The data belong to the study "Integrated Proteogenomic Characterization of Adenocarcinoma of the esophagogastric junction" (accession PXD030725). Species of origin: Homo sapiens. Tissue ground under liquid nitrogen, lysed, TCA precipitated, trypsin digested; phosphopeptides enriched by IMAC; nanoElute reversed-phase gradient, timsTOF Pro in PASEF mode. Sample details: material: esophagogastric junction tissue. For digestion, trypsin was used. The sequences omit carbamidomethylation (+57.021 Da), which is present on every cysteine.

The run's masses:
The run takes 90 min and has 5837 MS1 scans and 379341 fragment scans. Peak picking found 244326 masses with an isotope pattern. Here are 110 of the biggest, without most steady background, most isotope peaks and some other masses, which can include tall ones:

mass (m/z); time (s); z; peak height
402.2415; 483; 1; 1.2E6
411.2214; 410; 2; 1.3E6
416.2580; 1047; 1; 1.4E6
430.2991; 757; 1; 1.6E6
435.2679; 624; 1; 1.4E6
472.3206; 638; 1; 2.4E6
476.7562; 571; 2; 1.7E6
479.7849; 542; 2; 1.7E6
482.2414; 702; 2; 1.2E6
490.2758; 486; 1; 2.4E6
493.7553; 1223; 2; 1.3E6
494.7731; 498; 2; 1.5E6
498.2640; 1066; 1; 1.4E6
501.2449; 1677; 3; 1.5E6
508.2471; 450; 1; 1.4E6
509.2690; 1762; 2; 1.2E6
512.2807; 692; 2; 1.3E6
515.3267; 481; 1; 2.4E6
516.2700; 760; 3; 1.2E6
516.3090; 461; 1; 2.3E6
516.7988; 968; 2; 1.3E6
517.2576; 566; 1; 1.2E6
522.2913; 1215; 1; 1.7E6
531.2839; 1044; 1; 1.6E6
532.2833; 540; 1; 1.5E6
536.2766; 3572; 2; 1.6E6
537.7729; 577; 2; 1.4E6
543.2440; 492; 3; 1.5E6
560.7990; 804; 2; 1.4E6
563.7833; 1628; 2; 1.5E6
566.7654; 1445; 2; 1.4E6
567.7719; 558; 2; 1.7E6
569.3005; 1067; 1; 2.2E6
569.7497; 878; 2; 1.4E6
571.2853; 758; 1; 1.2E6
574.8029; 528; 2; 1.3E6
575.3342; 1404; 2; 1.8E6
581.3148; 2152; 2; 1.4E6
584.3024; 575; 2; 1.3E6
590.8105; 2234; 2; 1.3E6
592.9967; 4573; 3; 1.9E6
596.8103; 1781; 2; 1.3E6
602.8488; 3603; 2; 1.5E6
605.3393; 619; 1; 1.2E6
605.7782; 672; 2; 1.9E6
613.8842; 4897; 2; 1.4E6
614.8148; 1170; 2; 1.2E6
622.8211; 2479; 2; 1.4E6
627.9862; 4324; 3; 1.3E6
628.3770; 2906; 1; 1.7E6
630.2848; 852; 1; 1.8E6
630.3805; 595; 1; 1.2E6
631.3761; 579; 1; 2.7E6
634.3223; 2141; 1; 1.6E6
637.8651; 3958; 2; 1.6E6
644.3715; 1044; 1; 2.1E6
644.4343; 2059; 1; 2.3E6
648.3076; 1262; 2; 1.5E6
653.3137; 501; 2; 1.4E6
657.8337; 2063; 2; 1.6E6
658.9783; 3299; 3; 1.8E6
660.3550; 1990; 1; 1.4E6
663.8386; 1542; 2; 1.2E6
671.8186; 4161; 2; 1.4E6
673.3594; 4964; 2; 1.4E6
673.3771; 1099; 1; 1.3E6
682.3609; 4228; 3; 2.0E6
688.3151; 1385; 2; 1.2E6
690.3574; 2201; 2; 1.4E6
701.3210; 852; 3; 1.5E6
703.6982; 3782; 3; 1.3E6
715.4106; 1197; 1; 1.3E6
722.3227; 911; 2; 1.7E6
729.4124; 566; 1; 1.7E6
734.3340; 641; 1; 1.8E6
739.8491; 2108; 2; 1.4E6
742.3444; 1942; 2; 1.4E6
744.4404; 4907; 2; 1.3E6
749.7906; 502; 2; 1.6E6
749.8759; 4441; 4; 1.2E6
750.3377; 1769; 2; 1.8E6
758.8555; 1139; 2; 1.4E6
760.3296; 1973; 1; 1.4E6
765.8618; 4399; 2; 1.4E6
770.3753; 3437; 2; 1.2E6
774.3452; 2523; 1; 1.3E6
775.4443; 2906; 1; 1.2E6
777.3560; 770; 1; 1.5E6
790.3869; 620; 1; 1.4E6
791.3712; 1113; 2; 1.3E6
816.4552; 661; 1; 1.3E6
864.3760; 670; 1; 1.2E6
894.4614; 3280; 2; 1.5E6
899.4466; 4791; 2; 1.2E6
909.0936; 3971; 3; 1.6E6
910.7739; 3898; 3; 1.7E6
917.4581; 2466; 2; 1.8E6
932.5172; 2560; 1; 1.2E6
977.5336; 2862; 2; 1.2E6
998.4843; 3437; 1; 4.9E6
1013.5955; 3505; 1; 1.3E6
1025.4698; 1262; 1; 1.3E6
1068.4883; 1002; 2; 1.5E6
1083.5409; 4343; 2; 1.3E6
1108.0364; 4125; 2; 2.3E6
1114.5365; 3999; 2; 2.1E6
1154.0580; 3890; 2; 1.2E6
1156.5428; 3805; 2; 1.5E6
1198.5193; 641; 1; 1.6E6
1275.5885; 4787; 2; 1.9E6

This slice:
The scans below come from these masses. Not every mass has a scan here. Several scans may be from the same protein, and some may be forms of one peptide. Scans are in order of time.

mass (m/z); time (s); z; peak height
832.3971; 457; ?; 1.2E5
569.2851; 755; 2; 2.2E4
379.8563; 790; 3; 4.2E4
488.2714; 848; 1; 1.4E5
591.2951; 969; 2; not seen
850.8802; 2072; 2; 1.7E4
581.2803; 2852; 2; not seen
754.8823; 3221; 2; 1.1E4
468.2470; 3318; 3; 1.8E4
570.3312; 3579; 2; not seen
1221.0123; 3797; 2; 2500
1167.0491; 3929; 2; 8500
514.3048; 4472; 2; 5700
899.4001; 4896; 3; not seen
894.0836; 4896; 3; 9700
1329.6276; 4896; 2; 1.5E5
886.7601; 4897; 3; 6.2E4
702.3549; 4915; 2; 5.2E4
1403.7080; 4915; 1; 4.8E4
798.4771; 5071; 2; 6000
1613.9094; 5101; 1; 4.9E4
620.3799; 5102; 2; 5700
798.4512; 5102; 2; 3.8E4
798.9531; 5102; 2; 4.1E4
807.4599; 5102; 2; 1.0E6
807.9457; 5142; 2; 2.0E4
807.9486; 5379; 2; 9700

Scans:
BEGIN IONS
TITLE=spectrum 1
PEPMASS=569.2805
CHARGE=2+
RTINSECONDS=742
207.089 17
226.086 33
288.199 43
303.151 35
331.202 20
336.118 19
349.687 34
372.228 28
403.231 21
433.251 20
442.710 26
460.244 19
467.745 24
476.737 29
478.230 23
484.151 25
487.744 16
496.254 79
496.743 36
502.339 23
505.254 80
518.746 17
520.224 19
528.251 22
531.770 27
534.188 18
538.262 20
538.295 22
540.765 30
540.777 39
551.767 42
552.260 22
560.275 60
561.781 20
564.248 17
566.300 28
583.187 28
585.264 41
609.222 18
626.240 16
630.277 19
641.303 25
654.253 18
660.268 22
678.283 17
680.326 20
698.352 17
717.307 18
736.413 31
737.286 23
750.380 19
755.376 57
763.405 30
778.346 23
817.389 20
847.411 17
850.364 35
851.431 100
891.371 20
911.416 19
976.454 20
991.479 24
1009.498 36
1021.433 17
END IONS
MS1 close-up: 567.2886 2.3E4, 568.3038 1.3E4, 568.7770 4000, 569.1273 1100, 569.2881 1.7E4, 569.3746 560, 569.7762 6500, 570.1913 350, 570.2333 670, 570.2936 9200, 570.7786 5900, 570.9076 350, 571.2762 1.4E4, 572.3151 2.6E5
Sequence: GAGTDD(-18.01)HTLIR
Confidence: possible
Competing matches: GAGTDDHT(-18.01)LIR (unlikely)
Localization is not certain.
Annotated peaks for the first candidate: 288.20 y2, 502.34 y4, 736.41 y6, 851.43 y7, 476.74 y8²⁺, 1009.50 y9, 505.25 y9²⁺, 540.78 y10²⁺, 737.29 b8, 850.36 b9, 467.75 y8-H2O²⁺, 991.48 y9-H2O, 496.25 y9-H2O²⁺, 496.74 y9-NH3²⁺, 531.77 y10-H2O²⁺, 560.28 p-H2O²⁺

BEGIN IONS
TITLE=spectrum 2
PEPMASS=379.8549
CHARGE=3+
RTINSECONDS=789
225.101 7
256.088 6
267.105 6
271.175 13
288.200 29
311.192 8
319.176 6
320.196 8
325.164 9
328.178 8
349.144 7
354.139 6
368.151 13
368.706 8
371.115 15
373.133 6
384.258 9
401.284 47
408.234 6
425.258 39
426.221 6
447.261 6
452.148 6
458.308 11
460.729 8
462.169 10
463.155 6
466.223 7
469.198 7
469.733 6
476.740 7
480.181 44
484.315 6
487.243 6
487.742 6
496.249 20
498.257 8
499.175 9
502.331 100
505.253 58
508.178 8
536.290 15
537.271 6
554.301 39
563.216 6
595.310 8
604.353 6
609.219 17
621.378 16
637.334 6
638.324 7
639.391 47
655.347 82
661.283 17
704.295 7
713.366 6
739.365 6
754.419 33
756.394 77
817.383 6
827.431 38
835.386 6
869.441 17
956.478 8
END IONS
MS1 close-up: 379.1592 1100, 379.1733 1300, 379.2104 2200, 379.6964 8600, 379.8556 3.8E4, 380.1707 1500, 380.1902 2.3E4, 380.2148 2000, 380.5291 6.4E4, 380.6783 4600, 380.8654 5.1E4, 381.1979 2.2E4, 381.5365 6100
Sequence: not identified

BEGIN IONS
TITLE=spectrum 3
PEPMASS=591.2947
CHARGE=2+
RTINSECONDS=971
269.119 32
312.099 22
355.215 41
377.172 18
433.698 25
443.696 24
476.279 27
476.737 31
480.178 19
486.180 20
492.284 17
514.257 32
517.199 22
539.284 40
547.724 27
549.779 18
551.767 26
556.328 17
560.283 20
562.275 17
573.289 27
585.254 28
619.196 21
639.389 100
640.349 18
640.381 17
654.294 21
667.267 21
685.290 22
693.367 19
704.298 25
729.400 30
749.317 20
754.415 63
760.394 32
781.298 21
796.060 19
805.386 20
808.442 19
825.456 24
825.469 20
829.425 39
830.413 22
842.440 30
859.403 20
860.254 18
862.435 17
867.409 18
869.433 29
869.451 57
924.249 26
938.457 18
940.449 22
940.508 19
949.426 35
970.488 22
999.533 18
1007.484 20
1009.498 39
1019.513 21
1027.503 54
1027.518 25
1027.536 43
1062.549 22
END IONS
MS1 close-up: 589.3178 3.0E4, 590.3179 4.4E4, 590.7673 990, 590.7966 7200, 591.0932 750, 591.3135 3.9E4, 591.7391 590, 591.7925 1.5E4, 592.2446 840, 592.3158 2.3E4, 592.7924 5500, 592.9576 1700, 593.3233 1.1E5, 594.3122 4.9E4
Sequence: (+26.02)-GAGTDDHTLIR
Confidence: likely
Annotated peaks: 639.39 y5, 754.42 y6, 869.45 y7, 970.49 y8, 1027.52 y9, 514.26 y9²⁺, 549.78 y10²⁺, 781.30 b8, 1007.48 b10, 476.74 y8-H2O²⁺, 1009.50 y9-H2O

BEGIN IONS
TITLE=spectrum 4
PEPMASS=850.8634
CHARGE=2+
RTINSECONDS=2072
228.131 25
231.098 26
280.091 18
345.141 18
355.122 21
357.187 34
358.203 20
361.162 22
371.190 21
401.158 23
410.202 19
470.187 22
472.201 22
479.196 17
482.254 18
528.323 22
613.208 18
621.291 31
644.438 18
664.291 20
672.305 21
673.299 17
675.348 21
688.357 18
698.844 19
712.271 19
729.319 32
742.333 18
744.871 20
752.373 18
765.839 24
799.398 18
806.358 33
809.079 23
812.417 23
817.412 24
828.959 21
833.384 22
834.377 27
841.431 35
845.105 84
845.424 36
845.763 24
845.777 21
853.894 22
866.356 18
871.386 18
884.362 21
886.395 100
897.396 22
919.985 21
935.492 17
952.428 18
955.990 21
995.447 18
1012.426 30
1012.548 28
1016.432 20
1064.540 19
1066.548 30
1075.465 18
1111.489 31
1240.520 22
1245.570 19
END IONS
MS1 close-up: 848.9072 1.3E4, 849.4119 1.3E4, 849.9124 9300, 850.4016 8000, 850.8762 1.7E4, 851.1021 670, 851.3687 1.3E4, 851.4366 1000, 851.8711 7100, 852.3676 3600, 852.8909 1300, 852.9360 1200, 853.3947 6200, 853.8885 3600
Sequence: DPDAGIDEAQVEQDAQ
Confidence: possible
Annotated peaks: 1245.57 y11, 884.36 b9, 1012.43 b10, 1111.49 b11, 1240.52 b12, 871.39 y8-NH3, 866.36 b9-H2O

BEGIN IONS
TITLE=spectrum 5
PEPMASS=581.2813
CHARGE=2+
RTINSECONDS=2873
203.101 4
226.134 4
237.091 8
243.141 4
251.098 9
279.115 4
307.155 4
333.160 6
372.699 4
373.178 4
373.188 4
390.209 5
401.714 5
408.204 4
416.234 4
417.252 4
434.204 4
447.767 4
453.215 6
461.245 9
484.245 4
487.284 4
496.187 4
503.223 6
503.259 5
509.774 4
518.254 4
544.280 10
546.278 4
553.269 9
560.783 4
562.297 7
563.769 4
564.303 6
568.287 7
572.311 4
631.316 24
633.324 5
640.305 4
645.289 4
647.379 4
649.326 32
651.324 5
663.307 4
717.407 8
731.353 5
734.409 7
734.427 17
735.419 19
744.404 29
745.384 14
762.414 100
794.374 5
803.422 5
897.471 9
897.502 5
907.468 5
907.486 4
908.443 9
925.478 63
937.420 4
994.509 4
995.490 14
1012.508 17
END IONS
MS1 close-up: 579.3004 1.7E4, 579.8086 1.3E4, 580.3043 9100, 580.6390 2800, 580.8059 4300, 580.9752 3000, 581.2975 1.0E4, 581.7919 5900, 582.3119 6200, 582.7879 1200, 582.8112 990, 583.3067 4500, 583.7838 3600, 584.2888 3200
Sequence: KNFATSLYSM
Confidence: confident
Annotated peaks: 237.09 y2, 243.14 b2, 390.21 b3, 461.25 b4, 562.30 b5, 649.33 b6, 762.41 b7, 925.48 b8, 1012.51 b9, 373.19 b3-NH3, 544.28 b5-H2O, 631.32 b6-H2O, 744.40 b7-H2O, 745.38 b7-NH3, 372.70 b7-H2O²⁺, 907.47 b8-H2O, 908.44 b8-NH3, 994.51 b9-H2O, 995.49 b9-NH3, 434.20 NFAT internal

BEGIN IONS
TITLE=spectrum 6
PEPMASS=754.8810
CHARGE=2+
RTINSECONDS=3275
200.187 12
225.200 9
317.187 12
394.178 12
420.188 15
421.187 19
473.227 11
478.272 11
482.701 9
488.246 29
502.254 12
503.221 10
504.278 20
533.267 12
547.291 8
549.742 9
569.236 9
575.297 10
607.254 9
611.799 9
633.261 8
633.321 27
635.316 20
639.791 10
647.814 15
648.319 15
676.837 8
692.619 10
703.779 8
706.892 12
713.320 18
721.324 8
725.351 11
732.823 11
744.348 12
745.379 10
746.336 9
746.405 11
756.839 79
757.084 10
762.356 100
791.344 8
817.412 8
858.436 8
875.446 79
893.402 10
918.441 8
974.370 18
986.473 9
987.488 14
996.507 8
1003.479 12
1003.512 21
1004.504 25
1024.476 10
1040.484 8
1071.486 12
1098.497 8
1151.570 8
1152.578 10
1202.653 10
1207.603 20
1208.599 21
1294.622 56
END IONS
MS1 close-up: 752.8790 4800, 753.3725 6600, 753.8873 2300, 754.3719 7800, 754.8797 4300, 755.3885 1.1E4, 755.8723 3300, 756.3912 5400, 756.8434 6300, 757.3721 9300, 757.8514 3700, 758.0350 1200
Sequence: TISGFQIEETIDR
Confidence: confident
Annotated peaks: 504.28 y4, 633.32 y5, 762.36 y6, 875.45 y7, 1003.51 y8, 502.25 y8²⁺, 1207.60 y10, 1294.62 y11, 647.81 y11²⁺, 744.35 y6-H2O, 986.47 y8-NH3, 488.25 b5-H2O, 858.44 b8-H2O, 987.49 b9-H2O, 420.19 SGFQ internal, 473.23 IEET internal, 648.32 y11²⁺+i, 1208.60 y10+i

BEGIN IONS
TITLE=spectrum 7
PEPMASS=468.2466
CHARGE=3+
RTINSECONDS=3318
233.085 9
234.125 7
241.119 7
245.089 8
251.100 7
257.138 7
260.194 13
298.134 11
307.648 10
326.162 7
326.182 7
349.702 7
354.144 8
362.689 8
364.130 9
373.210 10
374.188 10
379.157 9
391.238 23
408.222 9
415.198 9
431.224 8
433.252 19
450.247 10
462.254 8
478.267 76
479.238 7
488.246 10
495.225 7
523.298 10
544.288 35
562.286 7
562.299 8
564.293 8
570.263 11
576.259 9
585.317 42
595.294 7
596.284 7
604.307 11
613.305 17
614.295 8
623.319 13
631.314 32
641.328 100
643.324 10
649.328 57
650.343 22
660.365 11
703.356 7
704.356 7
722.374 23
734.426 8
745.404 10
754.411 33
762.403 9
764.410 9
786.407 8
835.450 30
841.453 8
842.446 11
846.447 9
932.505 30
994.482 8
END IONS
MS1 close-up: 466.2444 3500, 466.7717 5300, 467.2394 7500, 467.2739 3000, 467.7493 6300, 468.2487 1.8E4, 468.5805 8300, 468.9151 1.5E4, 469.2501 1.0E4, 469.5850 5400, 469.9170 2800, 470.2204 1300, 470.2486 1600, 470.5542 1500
Compared with scan 5, this peptide measures about 241.17 Da heavier. Recurring here: scan 5's b5, b6 and b7. Shifted by that mass: scan 5's y2 to 478.27 (y4 here).
Sequence: KNFATSLYSMIK
Confidence: confident
Annotated peaks: 260.19 y2, 391.24 y3, 478.27 y4, 641.33 y5, 754.41 y6, 841.45 y7, 562.30 b5, 649.33 b6, 762.40 b7, 623.32 y5-H2O, 544.29 b5-H2O, 631.31 b6-H2O, 994.48 b9-H2O, 462.25 p-H2O³⁺, 251.10 YS internal, 373.21 ATSL internal, 495.23 LYSM internal

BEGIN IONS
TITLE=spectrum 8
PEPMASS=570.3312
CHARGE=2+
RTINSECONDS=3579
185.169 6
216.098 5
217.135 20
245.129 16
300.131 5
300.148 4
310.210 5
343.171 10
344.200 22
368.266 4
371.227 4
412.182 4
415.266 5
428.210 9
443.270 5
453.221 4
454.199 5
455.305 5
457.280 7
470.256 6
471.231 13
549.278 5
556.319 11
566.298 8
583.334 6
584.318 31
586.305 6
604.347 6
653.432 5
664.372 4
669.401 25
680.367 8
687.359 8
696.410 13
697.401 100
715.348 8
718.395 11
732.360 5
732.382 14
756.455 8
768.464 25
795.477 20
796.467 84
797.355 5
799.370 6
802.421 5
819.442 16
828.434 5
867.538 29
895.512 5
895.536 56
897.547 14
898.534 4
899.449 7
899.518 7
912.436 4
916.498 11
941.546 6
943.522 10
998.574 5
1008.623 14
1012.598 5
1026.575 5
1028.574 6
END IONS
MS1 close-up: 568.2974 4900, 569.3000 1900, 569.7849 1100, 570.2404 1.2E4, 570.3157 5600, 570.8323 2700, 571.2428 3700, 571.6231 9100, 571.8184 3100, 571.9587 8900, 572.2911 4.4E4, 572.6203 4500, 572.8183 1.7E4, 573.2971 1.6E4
Sequence: MLVVLLQAN(-17.03)R
Confidence: possible
Competing matches: MLVVLLQ(-17.03)ANR (unlikely)
Localization is not certain.
Annotated peaks for the first candidate: 343.17 y3, 471.23 y4, 584.32 y5, 697.40 y6, 796.47 y7, 895.54 y8, 1008.62 y9, 245.13 b2, 344.20 b3, 443.27 b4, 453.22 y4-H2O, 454.20 y4-NH3, 680.37 y6-NH3, 217.14 a2

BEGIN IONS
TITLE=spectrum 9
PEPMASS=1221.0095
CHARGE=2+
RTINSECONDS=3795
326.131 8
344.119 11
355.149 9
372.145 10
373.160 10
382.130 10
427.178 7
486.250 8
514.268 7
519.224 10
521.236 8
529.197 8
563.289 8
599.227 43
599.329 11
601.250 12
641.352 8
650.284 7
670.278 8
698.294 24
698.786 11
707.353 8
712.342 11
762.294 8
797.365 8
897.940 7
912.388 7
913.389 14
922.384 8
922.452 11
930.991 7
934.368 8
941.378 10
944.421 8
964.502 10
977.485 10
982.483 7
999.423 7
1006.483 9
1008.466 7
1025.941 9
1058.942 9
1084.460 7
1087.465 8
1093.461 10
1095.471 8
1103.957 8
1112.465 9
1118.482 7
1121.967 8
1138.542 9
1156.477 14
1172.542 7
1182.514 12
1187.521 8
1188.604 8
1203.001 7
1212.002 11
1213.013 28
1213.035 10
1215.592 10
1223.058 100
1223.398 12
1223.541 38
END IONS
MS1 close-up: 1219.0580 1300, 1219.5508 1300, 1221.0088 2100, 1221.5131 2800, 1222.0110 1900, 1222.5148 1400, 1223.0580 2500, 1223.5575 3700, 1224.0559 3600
Sequence: QVYEEEYGSSLEDDVVGDTSGY
Confidence: probable
Annotated peaks: 326.13 y3, 427.18 y4, 599.23 y6, 698.29 y7, 797.37 y8, 912.39 y9, 1156.48 y11, 941.38 b7, 913.39 a7, 1212.00 p-H2O²⁺

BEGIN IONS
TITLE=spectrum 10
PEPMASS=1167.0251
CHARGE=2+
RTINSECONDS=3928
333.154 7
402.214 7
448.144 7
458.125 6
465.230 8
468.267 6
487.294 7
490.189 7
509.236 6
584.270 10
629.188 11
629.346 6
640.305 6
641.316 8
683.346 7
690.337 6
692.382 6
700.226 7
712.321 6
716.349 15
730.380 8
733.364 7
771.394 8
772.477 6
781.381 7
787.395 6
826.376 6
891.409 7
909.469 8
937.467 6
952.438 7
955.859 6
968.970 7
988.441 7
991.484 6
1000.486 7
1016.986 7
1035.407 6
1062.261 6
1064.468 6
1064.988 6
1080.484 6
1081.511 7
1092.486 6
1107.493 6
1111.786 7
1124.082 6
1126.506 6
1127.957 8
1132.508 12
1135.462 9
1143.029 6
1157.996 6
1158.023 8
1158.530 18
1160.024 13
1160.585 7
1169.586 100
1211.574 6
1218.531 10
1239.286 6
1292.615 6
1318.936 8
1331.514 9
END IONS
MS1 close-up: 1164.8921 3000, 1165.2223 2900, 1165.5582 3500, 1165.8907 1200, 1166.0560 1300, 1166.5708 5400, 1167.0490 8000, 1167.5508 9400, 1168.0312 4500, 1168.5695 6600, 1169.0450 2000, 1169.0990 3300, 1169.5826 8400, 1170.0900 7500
Sequence: FGPGAGPVWMDDVGCGGGEQALR
Confidence: probable
Annotated peaks: 487.29 y4, 730.38 y7, 787.40 y8, 1218.53 y12, 952.44 y18²⁺, 1064.99 y21²⁺, 584.27 b7, 683.35 b8, 1000.49 b10, 1158.02 p-H2O²⁺, 1158.53 p-NH3²⁺

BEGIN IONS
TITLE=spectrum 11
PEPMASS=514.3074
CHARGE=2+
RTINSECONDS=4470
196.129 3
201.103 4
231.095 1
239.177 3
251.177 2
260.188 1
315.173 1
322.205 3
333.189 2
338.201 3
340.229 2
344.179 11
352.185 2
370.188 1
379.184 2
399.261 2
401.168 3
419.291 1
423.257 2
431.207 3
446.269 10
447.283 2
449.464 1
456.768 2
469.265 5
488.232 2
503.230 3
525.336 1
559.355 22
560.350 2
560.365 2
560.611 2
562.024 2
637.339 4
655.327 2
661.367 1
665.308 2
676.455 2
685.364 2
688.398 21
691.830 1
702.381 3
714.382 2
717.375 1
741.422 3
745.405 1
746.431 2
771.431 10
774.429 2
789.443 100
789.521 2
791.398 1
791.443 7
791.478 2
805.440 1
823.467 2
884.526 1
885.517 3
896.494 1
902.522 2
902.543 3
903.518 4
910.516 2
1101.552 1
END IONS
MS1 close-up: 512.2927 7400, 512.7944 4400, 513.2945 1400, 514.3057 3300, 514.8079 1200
Sequence: (+26.02)-VLTEIIASR
Confidence: probable
Annotated peaks: 333.19 y3, 446.27 y4, 559.36 y5, 688.40 y6, 789.44 y7, 902.52 y8, 239.18 b2, 340.23 b3, 469.27 b4, 315.17 y3-H2O, 771.43 y7-H2O, 884.53 y8-H2O, 885.52 y8-NH3, 231.10 TE internal, 344.18 LTE internal

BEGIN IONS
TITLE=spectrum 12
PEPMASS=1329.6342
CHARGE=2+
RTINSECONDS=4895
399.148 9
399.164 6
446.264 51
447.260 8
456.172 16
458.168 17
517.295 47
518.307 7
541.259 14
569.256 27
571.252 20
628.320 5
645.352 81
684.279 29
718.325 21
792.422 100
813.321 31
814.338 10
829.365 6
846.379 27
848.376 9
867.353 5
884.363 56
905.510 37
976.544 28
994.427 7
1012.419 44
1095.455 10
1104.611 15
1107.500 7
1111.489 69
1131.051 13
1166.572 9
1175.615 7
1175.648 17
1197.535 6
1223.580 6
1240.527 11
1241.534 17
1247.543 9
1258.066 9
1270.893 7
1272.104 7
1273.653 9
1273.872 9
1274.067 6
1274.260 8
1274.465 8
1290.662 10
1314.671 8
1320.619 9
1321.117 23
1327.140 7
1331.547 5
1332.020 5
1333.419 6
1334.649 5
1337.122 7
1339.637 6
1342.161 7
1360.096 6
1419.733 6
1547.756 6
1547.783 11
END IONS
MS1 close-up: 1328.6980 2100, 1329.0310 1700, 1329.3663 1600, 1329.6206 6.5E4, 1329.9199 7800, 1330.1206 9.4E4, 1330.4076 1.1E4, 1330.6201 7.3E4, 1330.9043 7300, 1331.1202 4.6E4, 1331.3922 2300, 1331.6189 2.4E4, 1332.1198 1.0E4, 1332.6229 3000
Sequence: DPDAGIDEAQVEQDAQALFQAGELK
Confidence: confident
Annotated peaks: 446.26 y4, 517.30 y5, 645.35 y6, 792.42 y7, 905.51 y8, 976.54 y9, 1104.61 y10, 1175.65 y11, 1290.66 y12, 1547.78 y14, 1223.58 y23²⁺, 1272.10 y24²⁺, 399.15 b4, 456.17 b5, 569.26 b6, 684.28 b7, 813.32 b8, 884.36 b9, 1012.42 b10, 1111.49 b11, 1240.53 b12, 628.32 y6-NH3, 1273.65 y12-NH3, 994.43 b10-H2O, 541.26 a6, 1320.62 p-H2O²⁺, 1321.12 p-NH3²⁺

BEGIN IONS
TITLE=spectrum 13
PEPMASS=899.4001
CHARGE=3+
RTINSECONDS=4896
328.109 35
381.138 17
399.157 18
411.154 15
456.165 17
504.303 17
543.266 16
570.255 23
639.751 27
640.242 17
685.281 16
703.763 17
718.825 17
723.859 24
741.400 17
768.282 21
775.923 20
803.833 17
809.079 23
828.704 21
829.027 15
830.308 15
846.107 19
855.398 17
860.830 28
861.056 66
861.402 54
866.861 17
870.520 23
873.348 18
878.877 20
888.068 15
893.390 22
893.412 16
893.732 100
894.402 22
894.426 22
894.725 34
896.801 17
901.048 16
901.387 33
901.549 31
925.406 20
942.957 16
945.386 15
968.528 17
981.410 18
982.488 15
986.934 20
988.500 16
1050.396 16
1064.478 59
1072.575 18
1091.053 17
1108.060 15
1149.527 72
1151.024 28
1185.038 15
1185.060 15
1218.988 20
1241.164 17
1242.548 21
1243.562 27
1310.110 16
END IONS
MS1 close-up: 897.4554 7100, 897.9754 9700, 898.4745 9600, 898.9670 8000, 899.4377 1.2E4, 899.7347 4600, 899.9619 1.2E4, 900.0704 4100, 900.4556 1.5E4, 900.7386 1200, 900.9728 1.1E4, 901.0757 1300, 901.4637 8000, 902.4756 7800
Sequence: no reliable match

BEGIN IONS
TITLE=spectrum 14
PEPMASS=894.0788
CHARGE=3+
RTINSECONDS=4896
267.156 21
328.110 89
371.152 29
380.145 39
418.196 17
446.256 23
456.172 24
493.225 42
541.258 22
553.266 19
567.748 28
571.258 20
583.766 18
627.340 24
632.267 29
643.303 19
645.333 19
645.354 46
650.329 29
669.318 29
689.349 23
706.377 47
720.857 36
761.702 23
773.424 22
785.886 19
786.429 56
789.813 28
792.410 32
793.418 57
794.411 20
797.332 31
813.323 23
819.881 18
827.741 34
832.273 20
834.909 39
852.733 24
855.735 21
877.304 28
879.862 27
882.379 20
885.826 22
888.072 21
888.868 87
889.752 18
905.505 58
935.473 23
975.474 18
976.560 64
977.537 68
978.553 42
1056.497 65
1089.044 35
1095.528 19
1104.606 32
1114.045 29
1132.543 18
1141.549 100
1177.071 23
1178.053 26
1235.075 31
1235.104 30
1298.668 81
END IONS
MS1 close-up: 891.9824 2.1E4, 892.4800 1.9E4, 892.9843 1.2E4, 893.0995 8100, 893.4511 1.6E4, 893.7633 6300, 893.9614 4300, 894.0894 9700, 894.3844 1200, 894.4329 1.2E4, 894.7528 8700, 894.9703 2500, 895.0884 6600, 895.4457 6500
Sequence: unassigned

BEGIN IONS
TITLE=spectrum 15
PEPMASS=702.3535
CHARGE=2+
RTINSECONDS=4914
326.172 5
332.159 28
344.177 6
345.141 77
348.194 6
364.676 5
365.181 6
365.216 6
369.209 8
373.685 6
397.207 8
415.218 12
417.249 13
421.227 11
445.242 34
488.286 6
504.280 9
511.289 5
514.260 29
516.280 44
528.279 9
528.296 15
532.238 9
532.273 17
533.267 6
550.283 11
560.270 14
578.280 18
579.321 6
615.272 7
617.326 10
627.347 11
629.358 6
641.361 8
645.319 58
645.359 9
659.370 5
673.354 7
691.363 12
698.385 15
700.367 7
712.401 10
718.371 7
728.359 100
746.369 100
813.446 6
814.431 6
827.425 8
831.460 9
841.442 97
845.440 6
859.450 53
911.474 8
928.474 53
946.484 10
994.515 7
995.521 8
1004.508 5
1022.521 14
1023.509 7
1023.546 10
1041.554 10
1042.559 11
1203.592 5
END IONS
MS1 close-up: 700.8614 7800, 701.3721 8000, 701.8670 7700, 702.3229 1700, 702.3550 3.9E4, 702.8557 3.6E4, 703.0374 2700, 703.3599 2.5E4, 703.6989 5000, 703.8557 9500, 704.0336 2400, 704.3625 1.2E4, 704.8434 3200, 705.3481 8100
Sequence: SIPAYLAETLYY
Confidence: confident
Annotated peaks: 345.14 y2, 1203.59 y10, 369.21 b4, 532.27 b5, 645.36 b6, 845.44 b8, 946.48 b9, 514.26 b5-H2O, 627.35 b6-H2O, 698.39 b7-H2O, 827.43 b8-H2O, 928.47 b9-H2O, 1041.55 b10-H2O, 504.28 a5, 326.17 ETL-H2O internal, 332.16 PAY internal, 344.18 ETL internal, 415.22 LAET internal, 445.24 IPAY internal, 516.28 PAYLA internal, 645.32 PAYLAE internal, 1042.56 b10-H2O+i

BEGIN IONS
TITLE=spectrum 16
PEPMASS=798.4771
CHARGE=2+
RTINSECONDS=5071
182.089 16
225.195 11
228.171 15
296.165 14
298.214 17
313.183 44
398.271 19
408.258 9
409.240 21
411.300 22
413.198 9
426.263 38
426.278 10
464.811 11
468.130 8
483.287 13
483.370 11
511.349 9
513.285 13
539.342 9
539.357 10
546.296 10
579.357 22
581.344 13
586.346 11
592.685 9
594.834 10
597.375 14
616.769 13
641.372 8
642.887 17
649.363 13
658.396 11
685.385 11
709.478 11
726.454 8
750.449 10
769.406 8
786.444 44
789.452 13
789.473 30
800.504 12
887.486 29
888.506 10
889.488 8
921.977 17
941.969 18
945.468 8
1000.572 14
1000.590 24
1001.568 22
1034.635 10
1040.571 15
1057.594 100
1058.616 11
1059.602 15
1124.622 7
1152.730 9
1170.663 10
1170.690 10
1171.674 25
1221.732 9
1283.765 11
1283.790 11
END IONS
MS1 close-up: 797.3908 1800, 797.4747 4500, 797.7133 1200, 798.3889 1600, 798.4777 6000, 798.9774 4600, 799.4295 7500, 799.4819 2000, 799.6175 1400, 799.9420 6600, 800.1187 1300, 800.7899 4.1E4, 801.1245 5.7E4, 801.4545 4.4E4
Sequence: QALLLGLTQLVEAAR
Confidence: confident
Annotated peaks: 658.40 y6, 786.44 y7, 887.49 y8, 1000.57 y9, 1057.59 y10, 1170.69 y11, 1283.77 y12, 313.18 b3, 426.28 b4, 539.36 b5, 641.37 y6-NH3, 769.41 y7-NH3, 1040.57 y10-NH3, 296.17 b3-NH3, 408.26 b4-H2O, 409.24 b4-NH3, 579.36 b6-NH3, 1034.64 b10-NH3, 789.47 p-H2O²⁺

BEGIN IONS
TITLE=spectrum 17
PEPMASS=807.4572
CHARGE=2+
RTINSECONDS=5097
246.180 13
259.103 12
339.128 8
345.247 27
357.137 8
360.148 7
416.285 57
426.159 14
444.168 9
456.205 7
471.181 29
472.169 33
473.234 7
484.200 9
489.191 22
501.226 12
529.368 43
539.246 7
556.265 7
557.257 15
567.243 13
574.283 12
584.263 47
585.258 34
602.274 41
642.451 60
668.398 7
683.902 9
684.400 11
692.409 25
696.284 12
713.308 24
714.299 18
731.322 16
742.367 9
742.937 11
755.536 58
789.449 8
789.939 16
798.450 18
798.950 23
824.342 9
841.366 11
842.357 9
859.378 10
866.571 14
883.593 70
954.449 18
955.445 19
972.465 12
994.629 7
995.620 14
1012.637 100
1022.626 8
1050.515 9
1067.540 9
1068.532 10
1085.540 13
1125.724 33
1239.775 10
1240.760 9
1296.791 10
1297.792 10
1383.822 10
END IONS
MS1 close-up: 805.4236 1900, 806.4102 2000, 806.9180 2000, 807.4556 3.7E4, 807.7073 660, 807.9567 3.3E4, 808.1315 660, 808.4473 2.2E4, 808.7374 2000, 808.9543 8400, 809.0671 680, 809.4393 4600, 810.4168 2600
Sequence: ETSGNLEQLLLAVVK
Confidence: confident
Annotated peaks: 246.18 y2, 345.25 y3, 416.29 y4, 529.37 y5, 642.45 y6, 755.54 y7, 883.59 y8, 1012.64 y9, 1125.72 y10, 1239.78 y11, 1296.79 y12, 1383.82 y13, 692.41 y13²⁺, 742.94 y14²⁺, 489.19 b5, 602.27 b6, 731.32 b7, 859.38 b8, 972.47 b9, 1085.54 b10, 866.57 y8-NH3, 994.63 y9-H2O, 995.62 y9-NH3, 683.90 y13-NH3²⁺, 357.14 b4-H2O, 471.18 b5-H2O, 472.17 b5-NH3, 584.26 b6-H2O, 585.26 b6-NH3, 713.31 b7-H2O, 714.30 b7-NH3, 841.37 b8-H2O, 842.36 b8-NH3, 954.45 b9-H2O, 955.45 b9-NH3, 1067.54 b10-H2O, 1068.53 b10-NH3, 574.28 a6, 798.45 p-H2O²⁺, 798.95 p-NH3²⁺, 259.10 SGN internal, 360.15 TSGN internal, 684.40 y13-NH3²⁺+i, 1297.79 y12+i

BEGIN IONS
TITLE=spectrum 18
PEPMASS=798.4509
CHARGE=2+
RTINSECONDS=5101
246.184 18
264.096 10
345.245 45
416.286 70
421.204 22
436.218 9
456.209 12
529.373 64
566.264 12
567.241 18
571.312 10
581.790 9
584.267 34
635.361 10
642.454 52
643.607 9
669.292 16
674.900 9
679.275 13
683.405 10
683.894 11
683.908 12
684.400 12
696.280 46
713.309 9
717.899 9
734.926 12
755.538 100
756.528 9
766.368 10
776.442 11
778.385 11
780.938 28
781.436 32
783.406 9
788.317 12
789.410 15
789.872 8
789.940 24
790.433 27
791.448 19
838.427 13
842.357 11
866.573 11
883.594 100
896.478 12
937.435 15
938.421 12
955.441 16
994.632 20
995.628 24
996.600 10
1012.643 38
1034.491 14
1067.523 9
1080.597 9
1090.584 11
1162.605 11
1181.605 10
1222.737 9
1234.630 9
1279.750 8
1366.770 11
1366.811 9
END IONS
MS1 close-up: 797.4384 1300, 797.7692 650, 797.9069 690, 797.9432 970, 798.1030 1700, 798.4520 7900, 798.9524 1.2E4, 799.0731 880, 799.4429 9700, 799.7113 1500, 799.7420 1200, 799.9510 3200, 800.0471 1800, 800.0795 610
Against scan 17, this peptide measures about 18.01 Da lighter. Recurring here: that scan's y2, y3, y4, y5, y6, y7, y8 and y9. Shifted by that mass: that scan's b6 to 584.27, b7 to 713.31, b10 to 1067.52.
Sequence: (-18.01)-ETSGNLEQLLLAVVK
Confidence: possible
Annotated peaks: 246.18 y2, 345.25 y3, 416.29 y4, 529.37 y5, 642.45 y6, 755.54 y7, 883.59 y8, 1012.64 y9, 584.27 b6, 713.31 b7, 1067.52 b10, 866.57 y8-NH3, 994.63 y9-H2O, 995.63 y9-NH3, 1222.74 y11-NH3, 1279.75 y12-NH3, 1366.81 y13-NH3, 683.41 y13-H2O²⁺, 683.89 y13-NH3²⁺, 566.26 b6-H2O, 567.24 b6-NH3, 696.28 b7-NH3, 937.44 b9-NH3, 1162.61 b11-H2O, 1234.63 b12-NH3, 789.94 p-NH3²⁺, 683.91 y13-H2O²⁺+i, 684.40 y13-NH3²⁺+i

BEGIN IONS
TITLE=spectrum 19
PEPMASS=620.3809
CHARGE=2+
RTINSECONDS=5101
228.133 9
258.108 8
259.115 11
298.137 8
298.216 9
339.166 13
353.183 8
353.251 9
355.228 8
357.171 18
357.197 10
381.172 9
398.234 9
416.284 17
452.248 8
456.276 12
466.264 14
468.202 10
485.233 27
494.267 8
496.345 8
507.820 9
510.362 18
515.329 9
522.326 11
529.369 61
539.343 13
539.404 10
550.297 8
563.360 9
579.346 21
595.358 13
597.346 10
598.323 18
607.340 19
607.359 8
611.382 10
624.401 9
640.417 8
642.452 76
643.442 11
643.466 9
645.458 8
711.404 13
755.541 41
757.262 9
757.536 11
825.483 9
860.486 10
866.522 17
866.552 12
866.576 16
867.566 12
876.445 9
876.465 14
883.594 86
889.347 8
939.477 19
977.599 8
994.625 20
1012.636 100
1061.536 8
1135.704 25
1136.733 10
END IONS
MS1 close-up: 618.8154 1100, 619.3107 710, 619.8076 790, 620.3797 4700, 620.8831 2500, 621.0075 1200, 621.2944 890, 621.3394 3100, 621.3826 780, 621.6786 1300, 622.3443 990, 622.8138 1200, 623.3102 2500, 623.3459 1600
Relative to scan 17, the neutral mass is about 374.15 Da lighter. The two peak together, so the shorter may have broken off the longer in the ion source. Recurring here: that scan's y4, y5, y6, y7, y8 and y9. Shifted by that mass: that scan's b8 to 485.23 (b4 here), b9 to 598.32 (b5 here), b10 to 711.40 (b6 here).
Sequence: NLEQLLLAVVK
Confidence: confident
Annotated peaks: 416.28 y4, 529.37 y5, 642.45 y6, 755.54 y7, 883.59 y8, 1012.64 y9, 563.36 y10²⁺, 228.13 b2, 485.23 b4, 598.32 b5, 711.40 b6, 994.63 y9-H2O, 339.17 b3-H2O, 468.20 b4-NH3, 611.38 p-H2O²⁺, 258.11 EQ internal

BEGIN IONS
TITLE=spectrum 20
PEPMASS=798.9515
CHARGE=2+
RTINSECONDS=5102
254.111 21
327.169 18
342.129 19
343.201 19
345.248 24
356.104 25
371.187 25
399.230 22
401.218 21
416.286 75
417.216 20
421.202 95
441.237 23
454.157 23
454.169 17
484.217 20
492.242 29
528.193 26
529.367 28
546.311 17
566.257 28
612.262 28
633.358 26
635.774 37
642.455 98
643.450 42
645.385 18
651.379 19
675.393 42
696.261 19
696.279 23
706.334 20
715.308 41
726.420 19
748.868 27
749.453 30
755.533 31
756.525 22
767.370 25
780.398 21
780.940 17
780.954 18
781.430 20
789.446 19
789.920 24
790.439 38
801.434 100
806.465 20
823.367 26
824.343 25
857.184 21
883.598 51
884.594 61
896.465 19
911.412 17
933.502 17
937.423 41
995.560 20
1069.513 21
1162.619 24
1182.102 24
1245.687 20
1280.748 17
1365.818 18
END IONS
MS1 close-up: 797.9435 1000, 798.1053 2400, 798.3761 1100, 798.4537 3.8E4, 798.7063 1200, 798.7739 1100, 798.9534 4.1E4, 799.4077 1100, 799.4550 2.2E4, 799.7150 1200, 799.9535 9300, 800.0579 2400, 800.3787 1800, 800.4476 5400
Sequence: ETSGN(-17.03)LEQLLLAVVK
Confidence: unlikely
Annotated peaks: 345.25 y3, 416.29 y4, 529.37 y5, 642.46 y6, 755.53 y7, 883.60 y8, 675.39 y13-NH3²⁺, 454.16 b5-H2O, 696.28 b7-H2O, 824.34 b8-H2O, 937.42 b9-H2O, 790.44 p-NH3²⁺

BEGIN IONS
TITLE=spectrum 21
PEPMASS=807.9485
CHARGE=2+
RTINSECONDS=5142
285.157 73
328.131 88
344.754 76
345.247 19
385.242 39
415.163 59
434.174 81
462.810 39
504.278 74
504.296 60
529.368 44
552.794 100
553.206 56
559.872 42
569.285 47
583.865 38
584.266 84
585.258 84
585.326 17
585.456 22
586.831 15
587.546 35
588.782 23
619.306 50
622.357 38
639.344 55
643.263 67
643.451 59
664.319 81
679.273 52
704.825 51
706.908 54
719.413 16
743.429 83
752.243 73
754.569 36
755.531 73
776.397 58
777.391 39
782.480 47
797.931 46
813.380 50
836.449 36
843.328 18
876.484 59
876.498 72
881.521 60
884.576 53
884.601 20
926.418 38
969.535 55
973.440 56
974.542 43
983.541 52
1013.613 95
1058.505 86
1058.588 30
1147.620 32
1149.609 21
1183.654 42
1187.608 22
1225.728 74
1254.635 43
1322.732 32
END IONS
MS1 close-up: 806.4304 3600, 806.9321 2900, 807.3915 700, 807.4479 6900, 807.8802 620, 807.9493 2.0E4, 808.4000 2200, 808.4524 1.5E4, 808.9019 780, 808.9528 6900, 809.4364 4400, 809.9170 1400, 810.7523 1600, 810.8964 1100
Against scan 17, this peptide measures about 0.98 Da heavier. Recurring here: scan 17's y3, y5 and y7. Shifted by that mass, divided by the ion's charge: that scan's b9 to 973.44, y8 to 884.58, y9 to 1013.61, y14²⁺ to 743.43.
Sequence: ETSGNLEQ(+0.98)LLLAVVK
Confidence: confident
Annotated peaks: 345.25 y3, 529.37 y5, 755.53 y7, 884.58 y8, 1013.61 y9, 743.43 y14²⁺, 973.44 b9, 584.27 b6-H2O, 843.33 b8-NH3

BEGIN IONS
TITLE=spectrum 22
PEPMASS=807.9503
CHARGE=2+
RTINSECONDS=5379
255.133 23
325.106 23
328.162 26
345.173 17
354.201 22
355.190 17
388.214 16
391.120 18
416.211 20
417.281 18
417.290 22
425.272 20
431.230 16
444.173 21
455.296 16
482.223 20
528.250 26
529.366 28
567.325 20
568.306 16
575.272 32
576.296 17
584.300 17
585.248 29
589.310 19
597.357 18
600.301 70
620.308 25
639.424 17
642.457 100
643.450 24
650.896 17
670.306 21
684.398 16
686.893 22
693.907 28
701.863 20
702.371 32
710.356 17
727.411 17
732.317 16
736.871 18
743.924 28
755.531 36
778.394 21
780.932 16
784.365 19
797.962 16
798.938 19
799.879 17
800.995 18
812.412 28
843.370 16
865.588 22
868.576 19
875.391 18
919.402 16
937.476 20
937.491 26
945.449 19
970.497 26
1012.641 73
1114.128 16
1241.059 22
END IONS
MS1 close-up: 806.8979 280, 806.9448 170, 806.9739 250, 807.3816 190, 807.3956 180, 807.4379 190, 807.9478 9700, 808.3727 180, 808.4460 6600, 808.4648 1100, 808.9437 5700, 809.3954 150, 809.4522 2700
Against scan 17, this peptide measures about 0.99 Da heavier. Recurring here: scan 17's y5, y6, y7 and y9. Shifted by that mass: that scan's b7 to 732.32.
Sequence: ETSGN(+0.98)LEQLLLAVVK
Confidence: likely
Competing matches: ETSGNLEQLLLAVVK at M+1 (unlikely)
Either deamidation, or the instrument picked a heavier isotope.
Annotated peaks for the first candidate: 529.37 y5, 642.46 y6, 755.53 y7, 1012.64 y9, 732.32 b7, 684.40 y13-NH3²⁺, 585.25 b6-H2O, 798.94 p-H2O²⁺

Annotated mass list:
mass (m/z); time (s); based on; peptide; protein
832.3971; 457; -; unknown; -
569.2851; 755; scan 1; GAGTDD(-18.01)HTLIR (site uncertain); ANXA5
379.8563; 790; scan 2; unknown; -
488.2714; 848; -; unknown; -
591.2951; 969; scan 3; (+26.02)-GAGTDDHTLIR (uncertain); ANXA5, if the peptide is right
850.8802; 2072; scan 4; DPDAGIDEAQVEQDAQ (uncertain); ANXA5, if the peptide is right
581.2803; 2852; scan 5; KNFATSLYSM; ANXA5
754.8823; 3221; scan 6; TISGFQIEETIDR; ANXA5
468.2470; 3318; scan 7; KNFATSLYSMIK; ANXA5
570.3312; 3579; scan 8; MLVVLLQAN(-17.03)R (uncertain); ANXA5, if the peptide is right
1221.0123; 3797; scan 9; QVYEEEYGSSLEDDVVGDTSGY; ANXA5
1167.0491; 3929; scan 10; FGPGAGPVWMDDVGCGGGEQALR; SSC5D
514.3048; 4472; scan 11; (+26.02)-VLTEIIASR; ANXA5
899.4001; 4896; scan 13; unknown; -
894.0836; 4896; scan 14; unknown; -
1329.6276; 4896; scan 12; DPDAGIDEAQVEQDAQALFQAGELK; ANXA5
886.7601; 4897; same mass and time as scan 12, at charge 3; DPDAGIDEAQVEQDAQALFQAGELK; ANXA5
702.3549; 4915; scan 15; SIPAYLAETLYY; ANXA5
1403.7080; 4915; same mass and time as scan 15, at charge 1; SIPAYLAETLYY; ANXA5
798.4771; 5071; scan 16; QALLLGLTQLVEAAR; SSC5D
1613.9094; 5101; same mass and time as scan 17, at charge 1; ETSGNLEQLLLAVVK; ANXA5
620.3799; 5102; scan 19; NLEQLLLAVVK; ANXA5
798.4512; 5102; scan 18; (-18.01)-ETSGNLEQLLLAVVK (uncertain); ANXA5, if the peptide is right
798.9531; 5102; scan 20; ETSGN(-17.03)LEQLLLAVVK (only a guess); ANXA5, if the peptide is right
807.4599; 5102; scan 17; ETSGNLEQLLLAVVK; ANXA5
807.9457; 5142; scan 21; ETSGNLEQ(+0.98)LLLAVVK; ANXA5
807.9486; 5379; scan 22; ETSGN(+0.98)LEQLLLAVVK (uncertain); ANXA5, if the peptide is right

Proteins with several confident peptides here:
- Scans 1, 5, 6, 7, 9, 11, 12, 15, 17, 19 and 21: 10 peptides of Annexin A5 (ANXA5, P08758). These scans cover residues 109-117, 127-148, 162-186, 215-242, 246-257, 261-271 and 290-301 of its 320 residues. Scans 3, 4, 8, 18, 20 and 22 may belong here too.
- Scans 10 and 16: 2 peptides of Soluble scavenger receptor cysteine-rich domain-containing protein SSC5D (SSC5D, A1L4H1). These scans cover residues 253-275 and 1519-1533 of its 1573 residues.